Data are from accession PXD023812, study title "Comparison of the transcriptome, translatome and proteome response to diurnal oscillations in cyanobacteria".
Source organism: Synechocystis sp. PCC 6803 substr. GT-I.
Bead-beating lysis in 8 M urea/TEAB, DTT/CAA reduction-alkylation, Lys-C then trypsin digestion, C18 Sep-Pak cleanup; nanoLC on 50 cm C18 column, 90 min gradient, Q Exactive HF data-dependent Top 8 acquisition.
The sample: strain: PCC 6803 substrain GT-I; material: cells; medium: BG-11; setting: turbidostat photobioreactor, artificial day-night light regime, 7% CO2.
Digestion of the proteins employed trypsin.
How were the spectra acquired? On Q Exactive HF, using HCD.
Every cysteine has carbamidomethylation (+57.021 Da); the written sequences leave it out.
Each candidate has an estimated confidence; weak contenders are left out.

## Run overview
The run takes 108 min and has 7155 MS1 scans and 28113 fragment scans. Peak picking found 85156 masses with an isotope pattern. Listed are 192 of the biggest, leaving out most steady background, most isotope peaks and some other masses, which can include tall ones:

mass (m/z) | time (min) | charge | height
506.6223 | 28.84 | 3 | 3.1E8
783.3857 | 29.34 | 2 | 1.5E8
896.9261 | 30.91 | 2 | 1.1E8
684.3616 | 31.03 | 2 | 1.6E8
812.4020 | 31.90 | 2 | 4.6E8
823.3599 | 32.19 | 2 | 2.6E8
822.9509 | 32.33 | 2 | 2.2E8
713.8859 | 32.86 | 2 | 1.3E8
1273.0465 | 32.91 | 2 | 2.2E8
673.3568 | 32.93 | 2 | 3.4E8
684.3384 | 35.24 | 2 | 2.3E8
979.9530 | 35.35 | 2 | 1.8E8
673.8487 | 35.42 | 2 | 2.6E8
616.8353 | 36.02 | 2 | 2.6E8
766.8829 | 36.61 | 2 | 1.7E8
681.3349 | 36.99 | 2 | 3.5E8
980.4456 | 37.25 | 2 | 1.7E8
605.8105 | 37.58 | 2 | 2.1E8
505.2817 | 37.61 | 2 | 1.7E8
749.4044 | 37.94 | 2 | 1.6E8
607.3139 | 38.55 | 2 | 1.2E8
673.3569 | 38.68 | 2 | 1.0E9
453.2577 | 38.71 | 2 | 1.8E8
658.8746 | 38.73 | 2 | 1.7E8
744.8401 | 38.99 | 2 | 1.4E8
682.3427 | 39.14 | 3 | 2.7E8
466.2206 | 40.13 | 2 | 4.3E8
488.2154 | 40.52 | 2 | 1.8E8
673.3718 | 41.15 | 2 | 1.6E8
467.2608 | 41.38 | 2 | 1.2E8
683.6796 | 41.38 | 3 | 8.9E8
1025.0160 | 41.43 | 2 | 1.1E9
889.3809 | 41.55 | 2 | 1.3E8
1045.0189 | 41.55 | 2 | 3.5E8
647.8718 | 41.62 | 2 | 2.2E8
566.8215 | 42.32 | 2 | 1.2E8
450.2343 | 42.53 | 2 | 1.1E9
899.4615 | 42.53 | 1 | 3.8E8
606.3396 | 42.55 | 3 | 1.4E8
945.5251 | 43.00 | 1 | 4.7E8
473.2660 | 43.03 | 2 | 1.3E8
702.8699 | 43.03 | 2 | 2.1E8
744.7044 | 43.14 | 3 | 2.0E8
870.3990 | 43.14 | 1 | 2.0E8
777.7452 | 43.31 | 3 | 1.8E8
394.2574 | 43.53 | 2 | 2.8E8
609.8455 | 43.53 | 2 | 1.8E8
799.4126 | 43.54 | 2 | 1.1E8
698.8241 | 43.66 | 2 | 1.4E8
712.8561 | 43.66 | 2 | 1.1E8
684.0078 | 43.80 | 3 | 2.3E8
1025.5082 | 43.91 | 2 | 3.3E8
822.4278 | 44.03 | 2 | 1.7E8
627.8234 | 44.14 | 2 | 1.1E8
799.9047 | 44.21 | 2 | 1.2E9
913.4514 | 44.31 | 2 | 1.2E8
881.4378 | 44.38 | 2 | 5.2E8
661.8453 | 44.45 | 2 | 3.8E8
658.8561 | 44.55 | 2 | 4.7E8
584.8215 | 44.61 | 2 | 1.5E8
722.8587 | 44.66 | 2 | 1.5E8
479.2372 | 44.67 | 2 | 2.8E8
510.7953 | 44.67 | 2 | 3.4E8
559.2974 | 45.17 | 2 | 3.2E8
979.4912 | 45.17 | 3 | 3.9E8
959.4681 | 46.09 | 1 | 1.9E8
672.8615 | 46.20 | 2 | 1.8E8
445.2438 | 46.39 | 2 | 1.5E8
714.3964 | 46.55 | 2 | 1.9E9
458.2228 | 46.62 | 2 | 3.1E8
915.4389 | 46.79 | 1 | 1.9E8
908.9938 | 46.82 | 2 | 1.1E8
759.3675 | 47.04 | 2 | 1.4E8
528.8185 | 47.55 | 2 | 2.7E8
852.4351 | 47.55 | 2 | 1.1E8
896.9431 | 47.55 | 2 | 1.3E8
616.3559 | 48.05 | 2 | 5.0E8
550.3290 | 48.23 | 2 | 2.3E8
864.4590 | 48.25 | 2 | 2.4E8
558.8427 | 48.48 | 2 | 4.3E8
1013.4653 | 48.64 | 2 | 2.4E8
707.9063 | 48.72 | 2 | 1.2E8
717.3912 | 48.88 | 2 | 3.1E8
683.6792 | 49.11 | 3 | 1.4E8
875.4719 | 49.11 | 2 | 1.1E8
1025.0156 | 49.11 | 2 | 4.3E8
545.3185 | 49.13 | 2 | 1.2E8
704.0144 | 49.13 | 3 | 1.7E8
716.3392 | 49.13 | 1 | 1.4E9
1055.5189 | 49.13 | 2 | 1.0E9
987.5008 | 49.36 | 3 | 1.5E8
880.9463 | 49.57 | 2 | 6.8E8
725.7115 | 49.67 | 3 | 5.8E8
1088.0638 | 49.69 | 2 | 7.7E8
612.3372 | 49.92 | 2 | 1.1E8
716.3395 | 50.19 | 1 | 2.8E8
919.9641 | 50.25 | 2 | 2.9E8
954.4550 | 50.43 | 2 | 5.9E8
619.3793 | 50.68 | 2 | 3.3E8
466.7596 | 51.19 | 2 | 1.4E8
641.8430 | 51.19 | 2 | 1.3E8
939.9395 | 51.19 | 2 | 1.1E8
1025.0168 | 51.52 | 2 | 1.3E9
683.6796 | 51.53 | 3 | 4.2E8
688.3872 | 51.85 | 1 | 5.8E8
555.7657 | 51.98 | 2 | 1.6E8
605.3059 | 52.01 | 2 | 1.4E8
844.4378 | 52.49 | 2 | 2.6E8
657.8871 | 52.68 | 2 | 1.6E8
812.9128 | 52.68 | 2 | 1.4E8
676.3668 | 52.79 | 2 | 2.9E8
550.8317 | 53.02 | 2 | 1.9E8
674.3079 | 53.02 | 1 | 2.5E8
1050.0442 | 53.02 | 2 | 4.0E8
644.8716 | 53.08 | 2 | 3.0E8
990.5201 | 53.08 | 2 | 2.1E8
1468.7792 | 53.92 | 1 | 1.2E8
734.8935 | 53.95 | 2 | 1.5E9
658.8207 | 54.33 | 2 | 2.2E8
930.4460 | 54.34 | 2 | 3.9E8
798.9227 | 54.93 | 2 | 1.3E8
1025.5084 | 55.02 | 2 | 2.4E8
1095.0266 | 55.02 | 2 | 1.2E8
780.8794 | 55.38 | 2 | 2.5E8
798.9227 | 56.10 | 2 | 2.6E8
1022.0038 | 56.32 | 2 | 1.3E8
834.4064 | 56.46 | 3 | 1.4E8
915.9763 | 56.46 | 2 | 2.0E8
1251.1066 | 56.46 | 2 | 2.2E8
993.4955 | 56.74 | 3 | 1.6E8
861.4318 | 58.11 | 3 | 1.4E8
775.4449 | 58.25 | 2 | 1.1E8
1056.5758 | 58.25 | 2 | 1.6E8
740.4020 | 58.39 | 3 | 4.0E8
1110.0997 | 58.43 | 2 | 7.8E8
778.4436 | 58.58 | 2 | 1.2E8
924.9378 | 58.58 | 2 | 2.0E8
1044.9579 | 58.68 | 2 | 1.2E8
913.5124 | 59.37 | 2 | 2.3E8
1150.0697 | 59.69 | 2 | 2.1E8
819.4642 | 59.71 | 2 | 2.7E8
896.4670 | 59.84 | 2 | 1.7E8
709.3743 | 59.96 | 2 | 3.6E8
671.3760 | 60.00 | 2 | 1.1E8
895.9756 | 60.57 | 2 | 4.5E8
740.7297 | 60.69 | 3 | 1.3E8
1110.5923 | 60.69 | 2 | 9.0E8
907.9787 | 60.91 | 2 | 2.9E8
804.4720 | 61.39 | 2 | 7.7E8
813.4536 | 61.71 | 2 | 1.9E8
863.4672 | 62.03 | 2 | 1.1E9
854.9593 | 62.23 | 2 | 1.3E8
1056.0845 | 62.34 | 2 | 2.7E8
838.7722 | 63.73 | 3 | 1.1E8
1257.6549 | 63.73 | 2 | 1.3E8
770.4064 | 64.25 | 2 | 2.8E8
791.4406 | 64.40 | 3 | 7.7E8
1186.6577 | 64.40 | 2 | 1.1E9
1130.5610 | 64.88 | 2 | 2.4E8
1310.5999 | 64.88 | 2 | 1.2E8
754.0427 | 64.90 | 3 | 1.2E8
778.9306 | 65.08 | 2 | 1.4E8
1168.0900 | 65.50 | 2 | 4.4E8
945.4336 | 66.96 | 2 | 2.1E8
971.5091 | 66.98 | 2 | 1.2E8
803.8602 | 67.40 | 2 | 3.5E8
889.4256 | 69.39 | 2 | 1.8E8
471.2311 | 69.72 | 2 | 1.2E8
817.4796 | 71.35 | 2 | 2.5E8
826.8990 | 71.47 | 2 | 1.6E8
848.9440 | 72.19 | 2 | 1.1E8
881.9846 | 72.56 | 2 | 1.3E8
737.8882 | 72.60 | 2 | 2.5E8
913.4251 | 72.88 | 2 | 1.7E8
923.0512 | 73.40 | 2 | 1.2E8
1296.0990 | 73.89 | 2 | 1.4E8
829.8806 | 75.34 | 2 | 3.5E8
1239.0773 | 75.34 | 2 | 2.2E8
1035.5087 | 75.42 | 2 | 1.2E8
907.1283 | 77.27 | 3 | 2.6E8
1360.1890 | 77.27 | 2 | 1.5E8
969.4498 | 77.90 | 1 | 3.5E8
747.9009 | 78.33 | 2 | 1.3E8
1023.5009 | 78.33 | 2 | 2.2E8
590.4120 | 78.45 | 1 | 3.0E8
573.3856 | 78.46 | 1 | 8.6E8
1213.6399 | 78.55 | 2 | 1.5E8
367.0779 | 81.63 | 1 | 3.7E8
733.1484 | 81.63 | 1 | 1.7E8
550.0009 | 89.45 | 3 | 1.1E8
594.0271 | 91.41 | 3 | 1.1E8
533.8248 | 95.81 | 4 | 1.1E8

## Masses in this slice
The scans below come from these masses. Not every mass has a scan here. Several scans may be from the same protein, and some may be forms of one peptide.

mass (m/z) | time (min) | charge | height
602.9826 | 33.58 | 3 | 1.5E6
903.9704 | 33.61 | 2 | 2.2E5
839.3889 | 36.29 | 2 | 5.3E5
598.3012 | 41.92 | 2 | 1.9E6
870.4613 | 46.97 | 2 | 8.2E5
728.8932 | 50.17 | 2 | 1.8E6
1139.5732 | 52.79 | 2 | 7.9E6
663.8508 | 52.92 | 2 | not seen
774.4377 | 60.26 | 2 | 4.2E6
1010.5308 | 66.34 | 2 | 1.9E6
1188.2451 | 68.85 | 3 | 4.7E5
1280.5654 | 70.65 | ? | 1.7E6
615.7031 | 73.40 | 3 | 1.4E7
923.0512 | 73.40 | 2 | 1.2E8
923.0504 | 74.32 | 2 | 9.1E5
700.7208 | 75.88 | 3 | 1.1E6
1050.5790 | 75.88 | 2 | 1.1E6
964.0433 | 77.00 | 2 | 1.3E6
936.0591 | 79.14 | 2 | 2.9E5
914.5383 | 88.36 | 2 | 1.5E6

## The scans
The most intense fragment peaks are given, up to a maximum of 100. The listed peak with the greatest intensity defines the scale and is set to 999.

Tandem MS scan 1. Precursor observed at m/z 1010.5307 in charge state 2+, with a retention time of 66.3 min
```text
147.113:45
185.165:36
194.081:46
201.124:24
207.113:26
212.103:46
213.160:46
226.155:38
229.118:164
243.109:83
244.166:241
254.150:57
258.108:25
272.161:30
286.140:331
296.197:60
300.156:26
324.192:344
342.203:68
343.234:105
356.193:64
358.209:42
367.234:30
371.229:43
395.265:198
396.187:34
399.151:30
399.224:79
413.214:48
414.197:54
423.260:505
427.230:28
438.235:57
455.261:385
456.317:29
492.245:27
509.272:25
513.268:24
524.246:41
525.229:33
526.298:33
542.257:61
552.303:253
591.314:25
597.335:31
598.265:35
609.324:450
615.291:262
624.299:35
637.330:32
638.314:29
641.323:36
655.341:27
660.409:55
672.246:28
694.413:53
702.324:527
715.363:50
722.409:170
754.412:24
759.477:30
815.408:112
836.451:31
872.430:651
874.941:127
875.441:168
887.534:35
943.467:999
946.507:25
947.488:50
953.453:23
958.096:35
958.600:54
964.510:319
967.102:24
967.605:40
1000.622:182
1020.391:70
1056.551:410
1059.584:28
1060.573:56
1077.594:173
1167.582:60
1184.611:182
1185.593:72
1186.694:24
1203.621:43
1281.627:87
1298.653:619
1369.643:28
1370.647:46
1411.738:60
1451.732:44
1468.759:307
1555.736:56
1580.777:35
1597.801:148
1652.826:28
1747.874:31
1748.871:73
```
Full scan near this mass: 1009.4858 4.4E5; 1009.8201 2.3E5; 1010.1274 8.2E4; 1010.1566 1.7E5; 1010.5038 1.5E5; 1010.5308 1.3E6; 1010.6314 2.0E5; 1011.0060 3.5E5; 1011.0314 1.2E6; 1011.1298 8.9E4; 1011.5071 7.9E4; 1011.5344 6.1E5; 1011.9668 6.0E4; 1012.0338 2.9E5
Fragment assignments:
  147.113 y1+ +K
  244.166 y2+ +P
  358.209 y3+ +N
  455.261 y4+ +P
  615.291 y5+ +C
  702.324 y6+ +S
  815.408 y7+ +L
  872.430 y8+ +G
  943.467 y9+ +A
  1056.551 y10+ +I
  1184.611 y11+ +Q
  1298.653 y12+ +N
  1411.738 y13+ +I
  1468.759 y14+ +G
  1597.801 y15+ +E
  324.192 b3+ +[-17.0265]-QVI
  423.260 b4+ +V
  552.303 b5+ +E
  609.324 b6+ +G
  722.409 b7+ +I
  836.451 b8+ +N
  964.510 b9+ +Q
  1077.594 b10+ +I
  226.155 y2-H2O+
  438.235 y4-NH3+
  598.265 y5-NH3+
  1167.582 y11-NH3+
  1281.627 y12-NH3+
  1451.732 y14-NH3+
  1580.777 y15-NH3+
  194.081 b2-NH3+
  591.314 b6-H2O+
  946.507 b9-H2O+
  947.488 b9-NH3+
  1059.584 b10-H2O+
  1060.573 b10-NH3+
  296.197 a3+
  395.265 a4+
  694.413 a7+
  185.165 internal VI-CO
  201.124 internal LS
  212.103 internal PN
  213.160 internal VI
  229.118 internal VE
  243.109 internal NQ
  286.140 internal VEG
  300.156 internal EGI
  342.203 internal IVE
  356.193 internal INQ
  399.224 internal IVEG
  413.214 internal GINQ
  414.197 internal EGIN
  427.230 internal NQIA
Suggested sequence: [-17.0265]-QVIVEGINQIAGLSCPNPK
Confidence: 0.99
Also possible: none
From: Aspartate aminotransferase (aspC, Q55128)

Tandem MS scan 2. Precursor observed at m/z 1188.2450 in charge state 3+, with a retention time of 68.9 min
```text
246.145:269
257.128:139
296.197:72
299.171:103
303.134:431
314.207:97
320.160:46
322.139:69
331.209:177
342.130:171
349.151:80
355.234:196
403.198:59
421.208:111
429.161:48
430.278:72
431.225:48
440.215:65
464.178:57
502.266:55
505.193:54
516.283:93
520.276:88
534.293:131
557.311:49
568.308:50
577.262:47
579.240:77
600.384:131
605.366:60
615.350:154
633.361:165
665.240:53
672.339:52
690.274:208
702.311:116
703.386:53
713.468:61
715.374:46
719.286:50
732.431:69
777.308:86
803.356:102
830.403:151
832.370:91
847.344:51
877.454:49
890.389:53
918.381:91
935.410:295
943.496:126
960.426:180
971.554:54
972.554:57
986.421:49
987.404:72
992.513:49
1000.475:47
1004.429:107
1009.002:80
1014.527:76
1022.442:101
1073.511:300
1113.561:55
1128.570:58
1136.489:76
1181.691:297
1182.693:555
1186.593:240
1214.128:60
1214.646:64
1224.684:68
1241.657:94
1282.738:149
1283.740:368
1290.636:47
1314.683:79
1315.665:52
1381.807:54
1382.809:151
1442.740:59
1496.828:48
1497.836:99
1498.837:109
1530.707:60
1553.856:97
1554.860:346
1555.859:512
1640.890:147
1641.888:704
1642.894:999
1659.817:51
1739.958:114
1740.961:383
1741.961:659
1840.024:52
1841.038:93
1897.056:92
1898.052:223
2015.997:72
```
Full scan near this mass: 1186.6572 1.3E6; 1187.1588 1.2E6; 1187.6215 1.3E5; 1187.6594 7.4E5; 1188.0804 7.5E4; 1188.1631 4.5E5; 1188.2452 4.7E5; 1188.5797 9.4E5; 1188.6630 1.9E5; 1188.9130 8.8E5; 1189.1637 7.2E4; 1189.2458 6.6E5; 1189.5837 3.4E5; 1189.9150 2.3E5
Fragment assignments:
  246.145 y2+ +IN
  431.225 y4+ +GQ
  935.410 y8+
  1022.442 y9+ +S
  1136.489 y10+ +N
  355.234 b3+ +ILQ
  557.311 b5+ +MA
  672.339 b6+ +D
  832.370 b7+ +C
  960.426 b8+ +Q
  1073.511 b9+ +L
  1186.593 b10+ +I
  1314.683 b11+ +K
  877.454 b15++
  2015.997 b17+ +FD
  1214.128 b21++
  577.262 y5-NH3+
  918.381 y8-NH3+
  1004.429 y9-H2O+
  1530.707 y14-NH3+
Suggested sequence: ILQMADCQLIKPDNLFDIANINSPEDYGQIN
Confidence: 0.99
Also possible: none
From: Molybdenum cofactor biosynthesis bifunctional protein (moaC/mobA, Q55370)
Probably co-isolated: LVTYGVVSGDVTPIEEIGLVGVR, charge 2, m/z 1186.66; its peaks: b3+ 314.207, y3+ 331.209, y4+ 430.278, b5+ 534.293, y6+ 600.384, b6+ 633.361, y7+ 713.468, b7+ 732.431, y9+ 971.554, y11+ 1181.691, y12+ 1282.738, y13+ 1381.807, y14+ 1496.828, y15+ 1553.856, y16+ 1640.890, y17+ 1739.958

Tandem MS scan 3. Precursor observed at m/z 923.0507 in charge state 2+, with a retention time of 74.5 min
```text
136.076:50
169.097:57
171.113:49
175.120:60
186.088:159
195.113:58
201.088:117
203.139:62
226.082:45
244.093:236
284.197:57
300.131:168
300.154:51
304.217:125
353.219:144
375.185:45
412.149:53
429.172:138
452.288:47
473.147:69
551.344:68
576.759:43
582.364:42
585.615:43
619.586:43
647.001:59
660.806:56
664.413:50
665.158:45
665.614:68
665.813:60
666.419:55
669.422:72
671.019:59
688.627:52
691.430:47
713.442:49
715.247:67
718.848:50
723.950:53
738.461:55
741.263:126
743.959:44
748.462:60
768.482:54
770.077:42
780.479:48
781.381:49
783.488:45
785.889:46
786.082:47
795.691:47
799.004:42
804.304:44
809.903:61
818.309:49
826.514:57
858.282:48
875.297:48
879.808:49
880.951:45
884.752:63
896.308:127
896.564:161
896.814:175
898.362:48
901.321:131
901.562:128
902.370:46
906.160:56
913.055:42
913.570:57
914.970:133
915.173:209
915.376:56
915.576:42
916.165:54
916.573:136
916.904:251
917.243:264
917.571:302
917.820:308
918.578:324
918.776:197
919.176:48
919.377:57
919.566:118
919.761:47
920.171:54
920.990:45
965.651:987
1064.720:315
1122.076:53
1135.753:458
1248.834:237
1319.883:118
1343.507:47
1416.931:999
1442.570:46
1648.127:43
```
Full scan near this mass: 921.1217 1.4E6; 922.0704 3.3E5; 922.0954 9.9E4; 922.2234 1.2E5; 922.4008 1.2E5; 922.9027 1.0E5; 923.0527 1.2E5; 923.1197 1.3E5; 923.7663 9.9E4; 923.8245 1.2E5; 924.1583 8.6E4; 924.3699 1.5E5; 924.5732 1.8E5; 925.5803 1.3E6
Fragment assignments:
  175.120 y1+ +R
  965.651 y8+
  1064.720 y9+ +V
  1135.753 y10+ +A
  1248.834 y11+ +L
  1319.883 y12+ +A
  1416.931 y13+ +P
  186.088 b2+ +AN
  300.131 b3+ +N
  429.172 b4+ +E
  781.381 b8+
  412.149 b4-NH3+
  284.197 internal LAV
  353.219 internal PALA
  452.288 internal PALAV
Suggested sequence: ANNEPALAVPLLLQIIR
Confidence: 0.99
Also possible: none
From: Slr1160 protein (slr1160, P74233)

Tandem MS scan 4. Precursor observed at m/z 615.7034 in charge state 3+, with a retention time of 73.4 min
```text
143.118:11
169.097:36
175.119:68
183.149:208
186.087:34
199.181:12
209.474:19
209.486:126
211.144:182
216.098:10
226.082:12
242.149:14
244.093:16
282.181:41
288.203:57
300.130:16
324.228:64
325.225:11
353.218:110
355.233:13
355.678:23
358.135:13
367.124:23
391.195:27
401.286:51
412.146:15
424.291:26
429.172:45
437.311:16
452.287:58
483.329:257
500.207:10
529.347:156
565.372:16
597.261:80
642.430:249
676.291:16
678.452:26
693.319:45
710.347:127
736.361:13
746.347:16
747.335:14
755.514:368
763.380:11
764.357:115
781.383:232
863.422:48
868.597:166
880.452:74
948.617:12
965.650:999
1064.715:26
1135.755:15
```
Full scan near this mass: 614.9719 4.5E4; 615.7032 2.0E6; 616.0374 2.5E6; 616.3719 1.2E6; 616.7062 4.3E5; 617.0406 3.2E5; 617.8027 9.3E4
Same neutral mass as scan 3, at another charge. Recurring here: that scan's b2+, b3+, b4+, b8+, y1+, y8+, y9+ and y10+.
Fragment assignments:
  175.119 y1+ +R
  288.203 y2+ +I
  401.286 y3+ +I
  529.347 y4+ +Q
  642.430 y5+ +L
  755.514 y6+ +L
  868.597 y7+ +L
  965.650 y8+ +P
  483.329 y8++
  1064.715 y9+ +V
  1135.755 y10+ +A
  186.087 b2+ +AN
  300.130 b3+ +N
  429.172 b4+ +E
  597.261 b6+ +PA
  710.347 b7+ +L
  781.383 b8+ +A
  880.452 b9+ +V
  948.617 y8-NH3+
  412.146 b4-NH3+
  693.319 b7-NH3+
  763.380 b8-H2O+
  764.357 b8-NH3+
  863.422 b9-NH3+
  169.097 internal PA
  183.149 internal PL-CO
  211.144 internal PL
  216.098 internal NE-CO
  226.082 internal NE-H2O
  242.149 internal LQ
  244.093 internal NE
  282.181 internal PAL
  324.228 internal PLL
  353.218 internal PALA
  355.233 internal LLQ
  358.135 internal NNE
  437.311 internal PLLL
  452.287 internal PALAV
  565.372 internal PLLLQ
  678.452 internal PLLLQI
Suggested sequence: ANNEPALAVPLLLQIIR
Confidence: 0.99
Also possible: none
From: Slr1160 protein (slr1160, P74233)

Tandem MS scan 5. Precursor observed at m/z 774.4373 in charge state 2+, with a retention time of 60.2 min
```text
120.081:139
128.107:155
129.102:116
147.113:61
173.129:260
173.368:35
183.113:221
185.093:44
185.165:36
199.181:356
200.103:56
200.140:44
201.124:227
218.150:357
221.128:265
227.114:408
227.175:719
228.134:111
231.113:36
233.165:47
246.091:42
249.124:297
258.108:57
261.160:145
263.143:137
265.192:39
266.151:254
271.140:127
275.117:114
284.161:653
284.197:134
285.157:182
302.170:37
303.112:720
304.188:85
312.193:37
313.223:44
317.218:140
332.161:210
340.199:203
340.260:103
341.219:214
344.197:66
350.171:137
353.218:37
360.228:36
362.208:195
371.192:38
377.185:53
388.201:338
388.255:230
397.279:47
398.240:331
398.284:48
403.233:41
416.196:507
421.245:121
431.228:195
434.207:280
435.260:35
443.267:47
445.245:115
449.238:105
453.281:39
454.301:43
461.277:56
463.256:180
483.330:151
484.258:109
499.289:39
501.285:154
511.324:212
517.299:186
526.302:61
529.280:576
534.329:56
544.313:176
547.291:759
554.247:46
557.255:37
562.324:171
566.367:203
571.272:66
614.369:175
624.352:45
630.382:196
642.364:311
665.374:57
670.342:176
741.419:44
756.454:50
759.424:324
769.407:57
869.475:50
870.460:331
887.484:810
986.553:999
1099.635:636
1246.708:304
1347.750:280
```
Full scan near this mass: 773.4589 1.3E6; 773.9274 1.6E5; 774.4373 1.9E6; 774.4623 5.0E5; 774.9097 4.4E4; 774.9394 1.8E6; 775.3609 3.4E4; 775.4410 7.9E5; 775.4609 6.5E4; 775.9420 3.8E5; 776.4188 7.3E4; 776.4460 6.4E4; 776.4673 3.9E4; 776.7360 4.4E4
Fragment assignments: -
Suggested sequence: not identified

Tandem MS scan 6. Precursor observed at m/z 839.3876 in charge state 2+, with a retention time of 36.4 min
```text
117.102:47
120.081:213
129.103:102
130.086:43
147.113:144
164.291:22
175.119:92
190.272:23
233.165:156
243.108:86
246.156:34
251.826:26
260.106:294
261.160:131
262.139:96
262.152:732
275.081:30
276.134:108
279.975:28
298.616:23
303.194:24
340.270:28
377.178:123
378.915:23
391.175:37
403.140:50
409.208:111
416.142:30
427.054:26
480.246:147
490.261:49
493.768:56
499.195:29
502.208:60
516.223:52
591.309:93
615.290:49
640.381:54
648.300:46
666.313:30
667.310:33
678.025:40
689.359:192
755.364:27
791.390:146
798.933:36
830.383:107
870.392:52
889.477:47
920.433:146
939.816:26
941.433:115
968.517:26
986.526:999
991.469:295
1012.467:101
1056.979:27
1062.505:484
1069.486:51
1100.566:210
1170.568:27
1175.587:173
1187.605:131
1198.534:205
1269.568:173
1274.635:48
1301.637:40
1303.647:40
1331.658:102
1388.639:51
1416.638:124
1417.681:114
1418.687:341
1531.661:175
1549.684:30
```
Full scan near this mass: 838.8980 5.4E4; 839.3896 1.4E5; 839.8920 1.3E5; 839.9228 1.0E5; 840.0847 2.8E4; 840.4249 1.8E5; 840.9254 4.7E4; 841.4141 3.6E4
Fragment assignments:
  147.113 y1+ +K
  262.139 y2+ +D
  409.208 y3+ +F
  480.246 y4+ +A
  666.313 y6+ +GE
  648.300 y12++
  755.364 b7+
  870.392 b8+ +D
  941.433 b9+ +A
  1012.467 b10+ +A
  1069.486 b11+ +G
  1198.534 b12+ +E
  1269.568 b13+ +A
  1416.638 b14+ +F
  1531.661 b15+ +D
  129.103 y1-H2O+
  130.086 y1-NH3+
  1388.639 a14+
  830.383 precursor-H2O++
  120.081 F immonium
Suggested sequence: [-17.0265]-QLGTTRDDAAGEAFDK
Confidence: 0.99
Also possible: none
From: tRNA N6-adenosine threonylcarbamoyltransferase (tsaD, P74034)
Probably co-isolated: LFSGSSNPSLSQEVAR, charge 2, m/z 839.92; its peaks: y1+ 175.119, y2+ 246.156, b2+ 261.160, y6+ 689.359, y8+ 889.477, y9+ 986.526, y10+ 1100.566, y11+ 1187.605, y12+ 1274.635, y13+ 1331.658, y14+ 1418.687

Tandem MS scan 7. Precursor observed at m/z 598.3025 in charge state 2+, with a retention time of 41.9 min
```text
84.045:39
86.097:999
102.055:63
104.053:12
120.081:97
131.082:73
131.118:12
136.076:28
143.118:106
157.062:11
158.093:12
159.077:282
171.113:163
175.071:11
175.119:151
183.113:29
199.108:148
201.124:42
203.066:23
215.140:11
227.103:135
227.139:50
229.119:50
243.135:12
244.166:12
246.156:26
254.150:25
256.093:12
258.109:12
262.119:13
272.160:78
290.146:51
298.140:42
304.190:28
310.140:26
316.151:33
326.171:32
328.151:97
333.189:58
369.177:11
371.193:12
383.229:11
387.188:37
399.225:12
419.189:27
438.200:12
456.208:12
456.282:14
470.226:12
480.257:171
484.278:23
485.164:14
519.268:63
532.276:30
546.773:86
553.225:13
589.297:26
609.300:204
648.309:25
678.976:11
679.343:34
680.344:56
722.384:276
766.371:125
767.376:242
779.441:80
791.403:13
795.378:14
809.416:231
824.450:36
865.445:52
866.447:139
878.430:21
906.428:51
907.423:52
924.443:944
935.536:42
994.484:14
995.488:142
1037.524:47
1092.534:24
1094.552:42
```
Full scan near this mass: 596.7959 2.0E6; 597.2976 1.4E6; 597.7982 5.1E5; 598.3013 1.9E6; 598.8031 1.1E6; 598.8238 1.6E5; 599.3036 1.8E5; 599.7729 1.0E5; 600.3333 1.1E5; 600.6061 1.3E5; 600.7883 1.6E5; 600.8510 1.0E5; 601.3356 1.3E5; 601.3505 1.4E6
Fragment assignments:
  175.119 y1+ +R
  246.156 y2+ +A
  333.189 y3+ +S
  480.257 y4+ +F
  609.300 y5+ +E
  722.384 y6+ +L
  809.416 y7+ +S
  924.443 y8+ +N[+0.9840]
  1037.524 y9+ +L
  519.268 y9++
  1094.552 y10+ +G
  159.077 b2+ +TG
  272.160 b3+ +L
  387.188 b4+ +N[+0.9840]
  158.093 y1-NH3+
  791.403 y7-H2O+
  906.428 y8-H2O+
  907.423 y8-NH3+
  254.150 b3-H2O+
  369.177 b4-H2O+
  456.208 b5-H2O+
  131.082 a2+
  244.166 a3+
  589.297 precursor-H2O++
  143.118 internal GL-CO
  171.113 internal GL
  175.071 internal N[+0.9840]S-CO
  183.113 internal SL-H2O
  201.124 internal SL
  203.066 internal N[+0.9840]S
  215.140 internal LE-CO
  229.119 internal LN[+0.9840]
  243.135 internal LE
  298.140 internal LN[+0.9840]S-H2O
  316.151 internal LN[+0.9840]S
  84.045 E-H2O immonium
  86.097 L/I immonium
  102.055 E immonium
  120.081 F immonium
Suggested sequence: TGLN[+0.9840]SLEFSAR
Confidence: 0.99
Also possible: none
From: Aspartate aminotransferase (aspC, Q55128)

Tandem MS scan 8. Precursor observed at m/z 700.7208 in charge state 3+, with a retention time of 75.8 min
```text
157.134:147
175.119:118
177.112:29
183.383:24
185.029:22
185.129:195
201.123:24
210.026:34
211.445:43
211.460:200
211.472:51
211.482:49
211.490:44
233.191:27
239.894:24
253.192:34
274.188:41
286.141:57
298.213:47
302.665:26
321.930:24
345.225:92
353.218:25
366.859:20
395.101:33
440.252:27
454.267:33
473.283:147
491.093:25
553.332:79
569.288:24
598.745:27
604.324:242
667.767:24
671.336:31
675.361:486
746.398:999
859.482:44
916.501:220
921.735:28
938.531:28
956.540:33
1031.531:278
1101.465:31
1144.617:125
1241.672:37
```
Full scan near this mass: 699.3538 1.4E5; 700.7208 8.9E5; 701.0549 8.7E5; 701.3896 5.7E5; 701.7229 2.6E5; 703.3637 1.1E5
Fragment assignments:
  175.119 y1+ +R
  274.188 y2+ +V
  345.225 y3+ +A
  473.283 y4+ +Q
  604.324 y5+ +M
  302.665 y5++
  675.361 y6+ +A
  746.398 y7+ +A
  859.482 y8+ +I
  916.501 y9+ +G
  1031.531 y10+ +D
  1144.617 y11+ +L
  185.129 b2+ +AL
  298.213 b3+ +L
  956.540 b10+
  1241.672 b13+ +LDG
  454.267 b5-H2O+
  553.332 b6-H2O+
  938.531 b10-H2O+
  157.134 a2+
  201.123 internal LS
  286.141 internal LDG
Suggested sequence: ALLSSVLNSALDGIAAMQAVR
Confidence: 0.99
Also possible: none
From: histidine kinase (sll1673, P72790)

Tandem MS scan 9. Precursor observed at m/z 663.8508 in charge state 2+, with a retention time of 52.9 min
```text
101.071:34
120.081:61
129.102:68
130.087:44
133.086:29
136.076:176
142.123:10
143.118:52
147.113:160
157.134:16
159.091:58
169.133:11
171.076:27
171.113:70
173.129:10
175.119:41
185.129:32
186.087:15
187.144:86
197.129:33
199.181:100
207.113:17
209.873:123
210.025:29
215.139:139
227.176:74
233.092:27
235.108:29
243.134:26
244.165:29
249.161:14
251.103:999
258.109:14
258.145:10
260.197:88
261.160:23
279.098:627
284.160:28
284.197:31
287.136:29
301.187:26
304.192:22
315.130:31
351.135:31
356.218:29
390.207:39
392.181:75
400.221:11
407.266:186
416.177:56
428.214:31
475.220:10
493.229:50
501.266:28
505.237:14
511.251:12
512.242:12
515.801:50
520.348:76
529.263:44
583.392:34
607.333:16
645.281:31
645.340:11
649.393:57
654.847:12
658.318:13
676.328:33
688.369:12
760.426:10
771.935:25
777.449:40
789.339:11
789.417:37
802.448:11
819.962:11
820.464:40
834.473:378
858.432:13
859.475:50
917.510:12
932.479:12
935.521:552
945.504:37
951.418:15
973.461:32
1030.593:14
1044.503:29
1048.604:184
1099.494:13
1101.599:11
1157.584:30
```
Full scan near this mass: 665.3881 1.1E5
Fragment assignments:
  147.113 y1+ +K
  260.197 y2+ +L
  407.266 y3+ +F
  520.348 y4+ +I
  649.393 y5+ +E
  777.449 y6+ +Q
  834.473 y7+ +G
  935.521 y8+ +T
  1048.604 y9+ +L
  279.098 b2+ +DY
  392.181 b3+ +L
  493.229 b4+ +T
  129.102 y1-H2O+
  130.087 y1-NH3+
  760.426 y6-NH3+
  917.510 y8-H2O+
  1030.593 y9-H2O+
  515.801 y9-H2O++
  475.220 b4-H2O+
  789.339 b7-H2O+
  251.103 a2+
  654.847 precursor-H2O++
  186.087 internal GQ
  187.144 internal LT-CO
  197.129 internal LT-H2O
  215.139 internal LT
  243.134 internal EI
  258.109 internal QE
  261.160 internal IF
  287.136 internal TGQ
  315.130 internal GQE
  400.221 internal LTGQ
  416.177 internal TGQE
  428.214 internal GQEI
  101.071 Q immonium
  120.081 F immonium
  136.076 Y immonium
Suggested sequence: DYLTGQEIFLK
Confidence: 0.99
Also possible: none
From: Molybdenum cofactor biosynthesis bifunctional protein (moaC/mobA, Q55370)
Probably co-isolated: LLEIGPGMGVLTK, charge 2, m/z 664.39; its peaks: b2+ 227.176, b3+ 356.218, y8+ 802.448, y9+ 859.475, y11+ 1101.599

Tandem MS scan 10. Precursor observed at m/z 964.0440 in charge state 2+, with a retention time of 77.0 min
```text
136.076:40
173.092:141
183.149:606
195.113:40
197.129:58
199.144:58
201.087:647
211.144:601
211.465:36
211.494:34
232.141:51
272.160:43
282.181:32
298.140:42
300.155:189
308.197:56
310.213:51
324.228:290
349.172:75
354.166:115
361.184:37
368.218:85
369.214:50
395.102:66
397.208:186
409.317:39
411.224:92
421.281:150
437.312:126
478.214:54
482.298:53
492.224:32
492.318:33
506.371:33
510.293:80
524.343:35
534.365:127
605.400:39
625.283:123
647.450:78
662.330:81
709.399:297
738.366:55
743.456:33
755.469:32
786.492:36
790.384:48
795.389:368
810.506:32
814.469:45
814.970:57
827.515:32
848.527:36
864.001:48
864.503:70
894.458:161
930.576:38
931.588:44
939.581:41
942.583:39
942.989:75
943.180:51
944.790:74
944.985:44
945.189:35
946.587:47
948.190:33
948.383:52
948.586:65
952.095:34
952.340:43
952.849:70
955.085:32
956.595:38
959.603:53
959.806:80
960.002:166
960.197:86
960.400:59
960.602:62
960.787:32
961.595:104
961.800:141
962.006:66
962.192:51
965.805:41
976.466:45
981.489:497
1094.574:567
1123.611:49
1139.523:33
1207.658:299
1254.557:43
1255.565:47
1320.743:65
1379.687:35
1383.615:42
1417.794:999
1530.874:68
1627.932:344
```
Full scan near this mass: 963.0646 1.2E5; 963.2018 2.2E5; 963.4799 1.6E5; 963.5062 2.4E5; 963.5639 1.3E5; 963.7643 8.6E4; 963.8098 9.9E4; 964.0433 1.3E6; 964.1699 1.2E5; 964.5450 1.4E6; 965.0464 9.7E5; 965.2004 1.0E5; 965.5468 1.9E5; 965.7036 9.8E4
Fragment assignments:
  349.172 y3+ +SDK
  478.214 y4+ +E
  625.283 y5+ +F
  738.366 y6+ +L
  795.389 y7+ +G
  894.458 y8+ +V
  981.489 y9+ +S
  1094.574 y10+ +L
  1207.658 y11+ +I
  1320.743 y12+ +L
  1417.794 y13+ +P
  709.399 y13++
  1530.874 y14+ +L
  1627.932 y15+ +P
  814.469 y15++
  864.001 y16++ +V
  201.087 b2+ +AE
  300.155 b3+ +V
  397.208 b4+ +P
  510.293 b5+ +L
  173.092 a2+
  272.160 a3+
  369.214 a4+
  482.298 a5+
  183.149 internal PL-CO
  197.129 internal VP
  211.144 internal PL
  308.197 internal PLP
  310.213 internal VPL
  324.228 internal LPL
  421.281 internal PLPL
  437.312 internal LPLI
  524.343 internal PLILS
  534.365 internal PLPLI
  647.450 internal PLPLIL
  814.970 y15++ 13C
  864.503 y16++ 13C
Suggested sequence: AEVPLPLILSVGLFESDK
Confidence: 0.99
Also possible: none
From: 47 kD protein (slr0609, P74756)
Probably co-isolated: VVVTGLGAITPIGNTLQDYWQGLMEGR, charge 3, m/z 963.50; its peaks: b2+ 199.144, y2+ 232.141, y3+ 361.184, y4+ 492.224, y6+ 662.330, y7+ 790.384, b9+ 810.506, y8+ 976.466, y10+ 1254.557

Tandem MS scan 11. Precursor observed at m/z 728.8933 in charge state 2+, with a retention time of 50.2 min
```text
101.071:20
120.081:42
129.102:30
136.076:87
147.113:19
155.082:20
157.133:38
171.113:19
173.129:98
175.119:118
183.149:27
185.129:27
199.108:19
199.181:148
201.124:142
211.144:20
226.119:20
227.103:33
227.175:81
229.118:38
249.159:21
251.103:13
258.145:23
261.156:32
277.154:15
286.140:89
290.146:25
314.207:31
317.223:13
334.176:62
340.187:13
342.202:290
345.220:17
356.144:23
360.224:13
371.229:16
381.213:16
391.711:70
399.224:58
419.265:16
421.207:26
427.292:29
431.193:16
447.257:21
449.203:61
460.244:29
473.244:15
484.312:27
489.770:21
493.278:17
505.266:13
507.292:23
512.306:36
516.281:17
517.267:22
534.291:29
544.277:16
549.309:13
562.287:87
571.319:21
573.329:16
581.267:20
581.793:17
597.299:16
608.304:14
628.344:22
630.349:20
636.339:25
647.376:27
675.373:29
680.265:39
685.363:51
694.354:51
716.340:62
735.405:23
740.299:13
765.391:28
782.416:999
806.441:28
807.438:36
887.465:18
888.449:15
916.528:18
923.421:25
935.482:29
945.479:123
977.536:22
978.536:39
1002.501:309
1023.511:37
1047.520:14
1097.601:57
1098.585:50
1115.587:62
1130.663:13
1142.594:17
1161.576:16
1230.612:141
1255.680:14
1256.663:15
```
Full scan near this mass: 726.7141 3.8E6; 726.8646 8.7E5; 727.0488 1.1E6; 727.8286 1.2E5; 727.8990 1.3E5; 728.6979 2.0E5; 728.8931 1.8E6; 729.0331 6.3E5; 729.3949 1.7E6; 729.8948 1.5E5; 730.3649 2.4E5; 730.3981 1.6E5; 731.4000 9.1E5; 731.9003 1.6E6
Fragment assignments:
  175.119 y1+ +R
  290.146 y2+ +D
  571.319 y5+ +PAI
  628.344 y6+ +G
  685.363 y7+ +G
  782.416 y8+ +P
  391.711 y8++
  945.479 y9+ +Y
  473.244 y9++
  1002.501 y10+ +G
  1115.587 y11+ +L
  1230.612 y12+ +D
  227.175 b2+ +LL
  342.202 b3+ +D
  512.306 b5+ +LG
  675.373 b6+ +Y
  334.176 y7-H2O++
  765.391 y8-NH3+
  199.181 a2+
  314.207 a3+
  484.312 a5+
  647.376 a6+
  155.082 internal PG
  157.133 internal AI-CO
  171.113 internal LG
  185.129 internal AI
  226.119 internal GPA
  286.140 internal DLG
  399.224 internal LDLG
  449.203 internal DLGY
  493.278 internal PGGPAI
  136.076 Y immonium
Suggested sequence: LLDLGYPGGPAIDR
Confidence: 0.99
Also possible: none
From: tRNA N6-adenosine threonylcarbamoyltransferase (tsaD, P74034)
Probably co-isolated: LDHSQLLTDPEEAVEFVNK, charge 3, m/z 728.70; its peaks: y1+ 147.113, b2+ 229.118, y2+ 261.156, y3+ 360.224, y4+ 507.292, b5+ 581.267, y5+ 636.339, b6+ 694.354, y6+ 735.405, y7+ 806.441, b7+ 807.438, y8+ 935.482, b9+ 1023.511, y10+ 1161.576

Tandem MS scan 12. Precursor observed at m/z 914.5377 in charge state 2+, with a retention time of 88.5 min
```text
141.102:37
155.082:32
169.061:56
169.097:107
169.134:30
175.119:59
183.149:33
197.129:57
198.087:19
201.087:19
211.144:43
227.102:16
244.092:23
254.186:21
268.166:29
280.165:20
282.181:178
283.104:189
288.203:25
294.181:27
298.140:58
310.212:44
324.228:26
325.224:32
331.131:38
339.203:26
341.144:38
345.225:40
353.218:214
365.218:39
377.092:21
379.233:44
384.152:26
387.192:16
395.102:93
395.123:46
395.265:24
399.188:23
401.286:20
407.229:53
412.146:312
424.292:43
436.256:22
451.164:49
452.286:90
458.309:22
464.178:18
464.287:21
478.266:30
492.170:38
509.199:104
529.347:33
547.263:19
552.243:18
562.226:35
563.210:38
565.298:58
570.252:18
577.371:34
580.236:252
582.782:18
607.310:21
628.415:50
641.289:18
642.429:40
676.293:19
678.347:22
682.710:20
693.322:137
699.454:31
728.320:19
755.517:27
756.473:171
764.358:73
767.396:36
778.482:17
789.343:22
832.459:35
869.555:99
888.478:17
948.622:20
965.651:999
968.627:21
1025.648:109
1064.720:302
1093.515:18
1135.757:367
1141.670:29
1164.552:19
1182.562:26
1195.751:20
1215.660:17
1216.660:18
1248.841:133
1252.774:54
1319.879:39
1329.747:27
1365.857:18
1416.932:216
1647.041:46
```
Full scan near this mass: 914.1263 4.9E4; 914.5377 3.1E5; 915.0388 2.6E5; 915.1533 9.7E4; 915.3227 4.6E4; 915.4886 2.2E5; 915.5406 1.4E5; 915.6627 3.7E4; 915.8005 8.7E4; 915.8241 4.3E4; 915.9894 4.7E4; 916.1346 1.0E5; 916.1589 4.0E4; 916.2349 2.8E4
Relative to scan 3, this peptide measures about 17.03 Da lighter. Shared peaks include that scan's y1+, y8+, y9+, y10+, y11+, y12+ and y13+. Shifted by that mass: that scan's b2+ to 169.061, b3+ to 283.104, b4+ to 412.146, b8+ to 764.358.
Fragment assignments:
  175.119 y1+ +R
  288.203 y2+ +I
  401.286 y3+ +I
  529.347 y4+ +Q
  642.429 y5+ +L
  755.517 y6+ +L
  965.651 y8+ +PL
  1064.720 y9+ +V
  1135.757 y10+ +A
  1248.841 y11+ +L
  1319.879 y12+ +A
  1416.932 y13+ +P
  169.061 b2+ +AN[-17.0265]
  283.104 b3+ +N
  412.146 b4+ +E
  509.199 b5+ +P
  580.236 b6+ +A
  693.322 b7+ +L
  764.358 b8+ +A
  948.622 y8-NH3+
  395.123 b4-NH3+
  492.170 b5-NH3+
  562.226 b6-H2O+
  563.210 b6-NH3+
  676.293 b7-NH3+
  384.152 a4+
  552.243 a6+
  141.102 internal PA-CO
  169.097 internal PA
  169.134 internal VP-CO
  183.149 internal PL-CO
  197.129 internal VP
  211.144 internal PL
  227.102 internal EP
  244.092 internal NE
  268.166 internal AVP
  282.181 internal PAL
  298.140 internal EPA
  310.212 internal VPL
  324.228 internal PLL
  341.144 internal NEP
  353.218 internal PALA
  452.286 internal PALAV
Suggested sequence: AN[-17.0265]NEPALAVPLLLQIIR
Confidence: 0.60
Also possible: ANN[-17.0265]EPALAVPLLLQIIR (0.10)
The peaks do not settle the modification site.
From: Slr1160 protein (slr1160, P74233), if the peptide is right

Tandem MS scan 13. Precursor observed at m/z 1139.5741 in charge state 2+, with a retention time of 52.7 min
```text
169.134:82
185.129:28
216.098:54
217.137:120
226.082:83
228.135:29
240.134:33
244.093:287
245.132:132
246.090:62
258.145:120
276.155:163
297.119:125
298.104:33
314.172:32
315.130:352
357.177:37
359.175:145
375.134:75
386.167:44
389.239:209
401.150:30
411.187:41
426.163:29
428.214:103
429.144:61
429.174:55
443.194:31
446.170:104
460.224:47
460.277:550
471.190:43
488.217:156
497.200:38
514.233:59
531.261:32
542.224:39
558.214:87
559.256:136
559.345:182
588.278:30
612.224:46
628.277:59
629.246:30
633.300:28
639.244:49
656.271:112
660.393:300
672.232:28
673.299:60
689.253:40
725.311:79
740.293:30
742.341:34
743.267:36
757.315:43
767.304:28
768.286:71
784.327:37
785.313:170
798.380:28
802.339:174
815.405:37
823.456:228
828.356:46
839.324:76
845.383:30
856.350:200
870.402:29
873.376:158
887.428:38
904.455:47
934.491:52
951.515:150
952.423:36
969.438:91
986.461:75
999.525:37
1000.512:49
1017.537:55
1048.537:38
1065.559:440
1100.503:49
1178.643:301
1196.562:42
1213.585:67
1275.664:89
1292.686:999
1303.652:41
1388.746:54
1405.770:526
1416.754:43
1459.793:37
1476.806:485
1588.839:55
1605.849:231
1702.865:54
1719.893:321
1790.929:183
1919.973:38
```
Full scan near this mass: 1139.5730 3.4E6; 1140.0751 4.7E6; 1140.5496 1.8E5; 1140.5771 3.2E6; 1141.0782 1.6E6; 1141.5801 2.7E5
Fragment assignments:
  276.155 y2+ +EK
  389.239 y3+ +L
  460.277 y4+ +A
  559.345 y5+ +V
  660.393 y6+ +T
  823.456 y7+ +Y
  951.515 y8+ +Q
  1065.559 y9+ +N
  1178.643 y10+ +L
  1292.686 y11+ +N
  1405.770 y12+ +I
  1476.806 y13+ +A
  1605.849 y14+ +E
  1719.893 y15+ +N
  1790.929 y16+ +A
  1919.973 y17+ +E
  245.132 b2+ +LM
  359.175 b3+ +N
  488.217 b4+ +E
  559.256 b5+ +A
  673.299 b6+ +N
  802.339 b7+ +E
  873.376 b8+ +A
  986.461 b9+ +I
  1100.503 b10+ +N
  1213.585 b11+ +L
  258.145 y2-H2O+
  934.491 y8-NH3+
  1048.537 y9-NH3+
  1275.664 y11-NH3+
  1388.746 y12-NH3+
  1702.865 y15-NH3+
  471.190 b4-NH3+
  542.224 b5-NH3+
  656.271 b6-NH3+
  784.327 b7-H2O+
  785.313 b7-NH3+
  856.350 b8-NH3+
  969.438 b9-NH3+
  1196.562 b11-NH3+
  217.137 a2+
  460.224 a4+
  531.261 a5+
  845.383 a8+
  185.129 internal AI
  216.098 internal NE-CO
  226.082 internal NE-H2O
  228.135 internal IN
  244.093 internal NE
  246.090 internal MN
  297.119 internal NEA-H2O
  314.172 internal EAI
  315.130 internal NEA
  375.134 internal MNE
  386.167 internal ANEA
  428.214 internal NEAI
  429.174 internal NEAN
  446.170 internal MNEA
Suggested sequence: LMNEANEAINLNQYTVALEK
Confidence: 0.99
Also possible: none
From: Slr1160 protein (slr1160, P74233)

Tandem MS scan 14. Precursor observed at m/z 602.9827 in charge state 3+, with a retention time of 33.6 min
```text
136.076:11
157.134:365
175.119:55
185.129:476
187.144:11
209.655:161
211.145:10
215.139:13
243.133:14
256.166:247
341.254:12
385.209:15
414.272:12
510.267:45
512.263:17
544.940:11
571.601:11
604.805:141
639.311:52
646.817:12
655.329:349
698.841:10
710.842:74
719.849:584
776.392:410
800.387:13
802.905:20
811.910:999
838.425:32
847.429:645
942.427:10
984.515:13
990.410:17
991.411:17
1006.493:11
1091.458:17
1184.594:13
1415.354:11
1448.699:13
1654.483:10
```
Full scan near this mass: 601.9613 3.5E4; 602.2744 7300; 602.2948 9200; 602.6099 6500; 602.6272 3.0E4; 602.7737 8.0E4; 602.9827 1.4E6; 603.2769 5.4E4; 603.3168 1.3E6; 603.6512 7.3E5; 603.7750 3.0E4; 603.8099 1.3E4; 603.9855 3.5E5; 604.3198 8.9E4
Fragment assignments:
  175.119 y1+ +R
  510.267 y4+ +ATY
  639.311 y5+ +E
  512.263 y8++ +LRD
  604.805 y10++ +GQ
  655.329 y11++ +T
  719.849 y12++ +E
  776.392 y13++ +L
  811.910 y14++ +A
  847.429 y15++ +A
  185.129 b2+ +IA
  256.166 b3+ +A
  1006.493 y8-NH3+
  646.817 y11-NH3++
  710.842 y12-H2O++
  802.905 y14-H2O++
  838.425 y15-H2O++
  157.134 a2+
  215.139 internal LE-CO
  243.133 internal LE
  385.209 internal AALE
  136.076 Y immonium
Suggested sequence: IAALETGQLRDEATYR
Confidence: 0.99
Also possible: none
From: Slr1160 protein (slr1160, P74233)

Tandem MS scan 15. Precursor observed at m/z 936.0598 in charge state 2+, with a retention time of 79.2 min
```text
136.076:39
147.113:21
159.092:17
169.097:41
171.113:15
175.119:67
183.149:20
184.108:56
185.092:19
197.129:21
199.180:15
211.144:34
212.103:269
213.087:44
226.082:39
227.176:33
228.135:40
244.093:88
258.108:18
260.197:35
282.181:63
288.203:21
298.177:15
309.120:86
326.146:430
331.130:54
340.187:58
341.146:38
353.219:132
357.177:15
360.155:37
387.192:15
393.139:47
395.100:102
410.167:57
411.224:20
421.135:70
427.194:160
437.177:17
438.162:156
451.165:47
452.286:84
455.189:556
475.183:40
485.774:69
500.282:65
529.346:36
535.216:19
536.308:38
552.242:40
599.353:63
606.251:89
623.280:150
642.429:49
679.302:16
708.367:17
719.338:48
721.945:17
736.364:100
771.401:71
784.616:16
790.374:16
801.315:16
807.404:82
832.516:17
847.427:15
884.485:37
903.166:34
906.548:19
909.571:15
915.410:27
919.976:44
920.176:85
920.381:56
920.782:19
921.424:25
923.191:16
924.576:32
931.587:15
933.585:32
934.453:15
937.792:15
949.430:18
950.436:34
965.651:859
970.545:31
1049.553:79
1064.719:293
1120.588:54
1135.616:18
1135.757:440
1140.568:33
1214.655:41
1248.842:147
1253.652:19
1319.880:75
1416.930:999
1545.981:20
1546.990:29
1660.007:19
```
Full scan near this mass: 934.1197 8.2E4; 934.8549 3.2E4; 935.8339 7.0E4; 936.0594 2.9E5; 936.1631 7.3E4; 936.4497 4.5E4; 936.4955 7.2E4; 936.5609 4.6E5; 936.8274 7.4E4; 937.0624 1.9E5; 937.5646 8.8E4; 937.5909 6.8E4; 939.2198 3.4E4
Compared with scan 4, the neutral mass is about 26.02 Da heavier. The peaks in common include that scan's y1+, y2+, y4+, y5+, y8+, y9+ and y10+. Shifted by that mass: that scan's b2+ to 212.103, b3+ to 326.146, b4+ to 455.189, b6+ to 623.280, b7+ to 736.364.
Fragment assignments:
  175.119 y1+ +R
  288.203 y2+ +I
  529.346 y4+ +QI
  642.429 y5+ +L
  965.651 y8+ +PLL
  1064.719 y9+ +V
  1135.757 y10+ +A
  1248.842 y11+ +L
  1319.880 y12+ +A
  1416.930 y13+ +P
  1545.981 y14+ +E
  1660.007 y15+ +N
  212.103 b2+ +[+26.0157]-AN
  326.146 b3+ +N
  455.189 b4+ +E
  552.242 b5+ +P
  623.280 b6+ +A
  736.364 b7+ +L
  807.404 b8+ +A
  309.120 b3-NH3+
  437.177 b4-H2O+
  438.162 b4-NH3+
  535.216 b5-NH3+
  606.251 b6-NH3+
  719.338 b7-NH3+
  790.374 b8-NH3+
  184.108 a2+
  427.194 a4+
  708.367 a7+
  169.097 internal PA
  171.113 internal AV
  183.149 internal PL-CO
  197.129 internal VP
  199.180 internal LL-CO
  211.144 internal PL
  226.082 internal NE-H2O
  227.176 internal LL
  244.093 internal NE
  282.181 internal PAL
  341.146 internal NEP
  353.219 internal PALA
  411.224 internal EPAL
  452.286 internal PALAV
  1546.990 y14+ 13C
Suggested sequence: [+26.0157]-ANNEPALAVPLLLQIIR
Confidence: 0.75
Also possible: none
From: Slr1160 protein (slr1160, P74233), if the peptide is right

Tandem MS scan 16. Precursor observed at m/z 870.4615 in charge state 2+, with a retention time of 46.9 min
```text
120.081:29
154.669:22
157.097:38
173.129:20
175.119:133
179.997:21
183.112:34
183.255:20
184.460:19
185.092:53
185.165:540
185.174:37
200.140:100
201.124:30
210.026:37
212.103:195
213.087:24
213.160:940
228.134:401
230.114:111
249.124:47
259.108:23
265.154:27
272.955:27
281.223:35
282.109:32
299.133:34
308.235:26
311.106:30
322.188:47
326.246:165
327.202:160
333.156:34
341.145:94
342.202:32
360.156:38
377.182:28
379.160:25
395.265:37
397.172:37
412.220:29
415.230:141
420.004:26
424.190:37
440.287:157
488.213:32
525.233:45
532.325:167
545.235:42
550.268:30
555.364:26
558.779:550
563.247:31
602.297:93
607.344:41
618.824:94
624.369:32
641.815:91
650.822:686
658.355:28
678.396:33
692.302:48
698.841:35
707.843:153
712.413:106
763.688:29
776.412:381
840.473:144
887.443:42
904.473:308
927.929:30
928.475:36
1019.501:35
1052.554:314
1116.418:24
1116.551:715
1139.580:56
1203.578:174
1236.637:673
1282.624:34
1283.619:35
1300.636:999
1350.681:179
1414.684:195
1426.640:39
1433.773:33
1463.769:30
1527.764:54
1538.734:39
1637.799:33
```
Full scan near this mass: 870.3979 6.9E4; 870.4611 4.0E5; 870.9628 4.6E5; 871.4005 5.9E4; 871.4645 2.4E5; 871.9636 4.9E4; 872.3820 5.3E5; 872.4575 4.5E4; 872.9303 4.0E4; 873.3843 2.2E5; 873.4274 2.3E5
Fragment assignments:
  175.119 y1+ +R
  322.188 y2+ +F
  532.325 y4+ +PL
  776.412 y6+ +PM[+15.9949]
  904.473 y7+ +Q
  1019.501 y8+ +D
  1116.551 y9+ +P
  558.779 y9++
  1203.578 y10+ +S
  602.297 y10++
  1300.636 y11+ +P
  650.822 y11++
  1414.684 y12+ +N
  707.843 y12++
  1527.764 y13+ +I
  213.160 b2+ +IV
  326.246 b3+ +I
  440.287 b4+ +N
  624.369 b6+ +PS
  712.413 y6-CH4SO+
  840.473 y7-CH4SO+
  887.443 y7-NH3+
  1052.554 y9-CH4SO+
  550.268 y9-NH3++
  1139.580 y10-CH4SO+
  1236.637 y11-CH4SO+
  1282.624 y11-H2O+
  1283.619 y11-NH3+
  618.824 y11-CH4SO++
  641.815 y11-H2O++
  1350.681 y12-CH4SO+
  698.841 y12-H2O++
  1463.769 y13-CH4SO+
  308.235 b3-H2O+
  607.344 b6-NH3+
  185.165 a2+
  157.097 internal PS-CO
  185.092 internal PS
  200.140 internal IN-CO
  212.103 internal NP
  213.087 internal PD
  228.134 internal IN
  299.133 internal NPS
  327.202 internal VIN
  341.145 internal PDQ
  397.172 internal PSPD
  412.220 internal INPS
  525.233 internal PSPDQ
  120.081 F immonium
Suggested sequence: IVINPSPDQPM[+15.9949]PLFR
Confidence: 0.99
Also possible: none
From: Slr0431 protein (slr0431, Q55113)

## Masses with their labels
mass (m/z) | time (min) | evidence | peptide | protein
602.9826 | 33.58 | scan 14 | IAALETGQLRDEATYR | Slr1160 protein (P74233)
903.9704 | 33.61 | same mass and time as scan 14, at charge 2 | IAALETGQLRDEATYR | Slr1160 protein (P74233)
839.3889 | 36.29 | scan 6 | [-17.0265]-QLGTTRDDAAGEAFDK | tsaD
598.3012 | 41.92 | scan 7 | TGLN[+0.9840]SLEFSAR | aspC
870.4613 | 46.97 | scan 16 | IVINPSPDQPM[+15.9949]PLFR | Slr0431 protein (Q55113)
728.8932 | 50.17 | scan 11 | LLDLGYPGGPAIDR | tsaD
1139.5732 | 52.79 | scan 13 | LMNEANEAINLNQYTVALEK | Slr1160 protein (P74233)
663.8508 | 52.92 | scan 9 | DYLTGQEIFLK | moaC/mobA
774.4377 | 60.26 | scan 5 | unknown | -
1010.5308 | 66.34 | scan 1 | [-17.0265]-QVIVEGINQIAGLSCPNPK | aspC
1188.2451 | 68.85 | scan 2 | ILQMADCQLIKPDNLFDIANINSPEDYGQIN | moaC/mobA
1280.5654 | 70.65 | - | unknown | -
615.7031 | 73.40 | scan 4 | ANNEPALAVPLLLQIIR | Slr1160 protein (P74233)
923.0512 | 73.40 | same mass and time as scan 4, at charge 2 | ANNEPALAVPLLLQIIR | Slr1160 protein (P74233)
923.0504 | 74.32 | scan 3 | ANNEPALAVPLLLQIIR | Slr1160 protein (P74233)
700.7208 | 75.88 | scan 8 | ALLSSVLNSALDGIAAMQAVR | histidine kinase (P72790)
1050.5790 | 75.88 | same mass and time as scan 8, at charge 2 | ALLSSVLNSALDGIAAMQAVR | histidine kinase (P72790)
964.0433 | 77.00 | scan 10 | AEVPLPLILSVGLFESDK | 47 kD protein (P74756)
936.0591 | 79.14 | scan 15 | [+26.0157]-ANNEPALAVPLLLQIIR (uncertain) | Slr1160 protein (P74233), if the peptide is right
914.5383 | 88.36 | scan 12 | AN[-17.0265]NEPALAVPLLLQIIR (uncertain) | Slr1160 protein (P74233), if the peptide is right

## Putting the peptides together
- Scans 1 and 7: 2 peptides of Aspartate aminotransferase (aspC, Q55128). These scans cover residues 302-320 and 332-342 of its 389 residues.
- Scans 2 and 9: 2 peptides of Molybdenum cofactor biosynthesis bifunctional protein (moaC/mobA, Q55370). These scans cover residues 40-50 and 317-347 of its 347 residues.
- Scans 3, 4, 13 and 14: 3 peptides of Slr1160 protein (slr1160, P74233). These scans cover residues 68-87, 122-137 and 144-160 of its 204 residues. Scans 12 and 15 may belong here too.
- Scans 6 and 11: 2 peptides of tRNA N6-adenosine threonylcarbamoyltransferase (tsaD, P74034). These scans cover residues 153-168 and 172-185 of its 348 residues.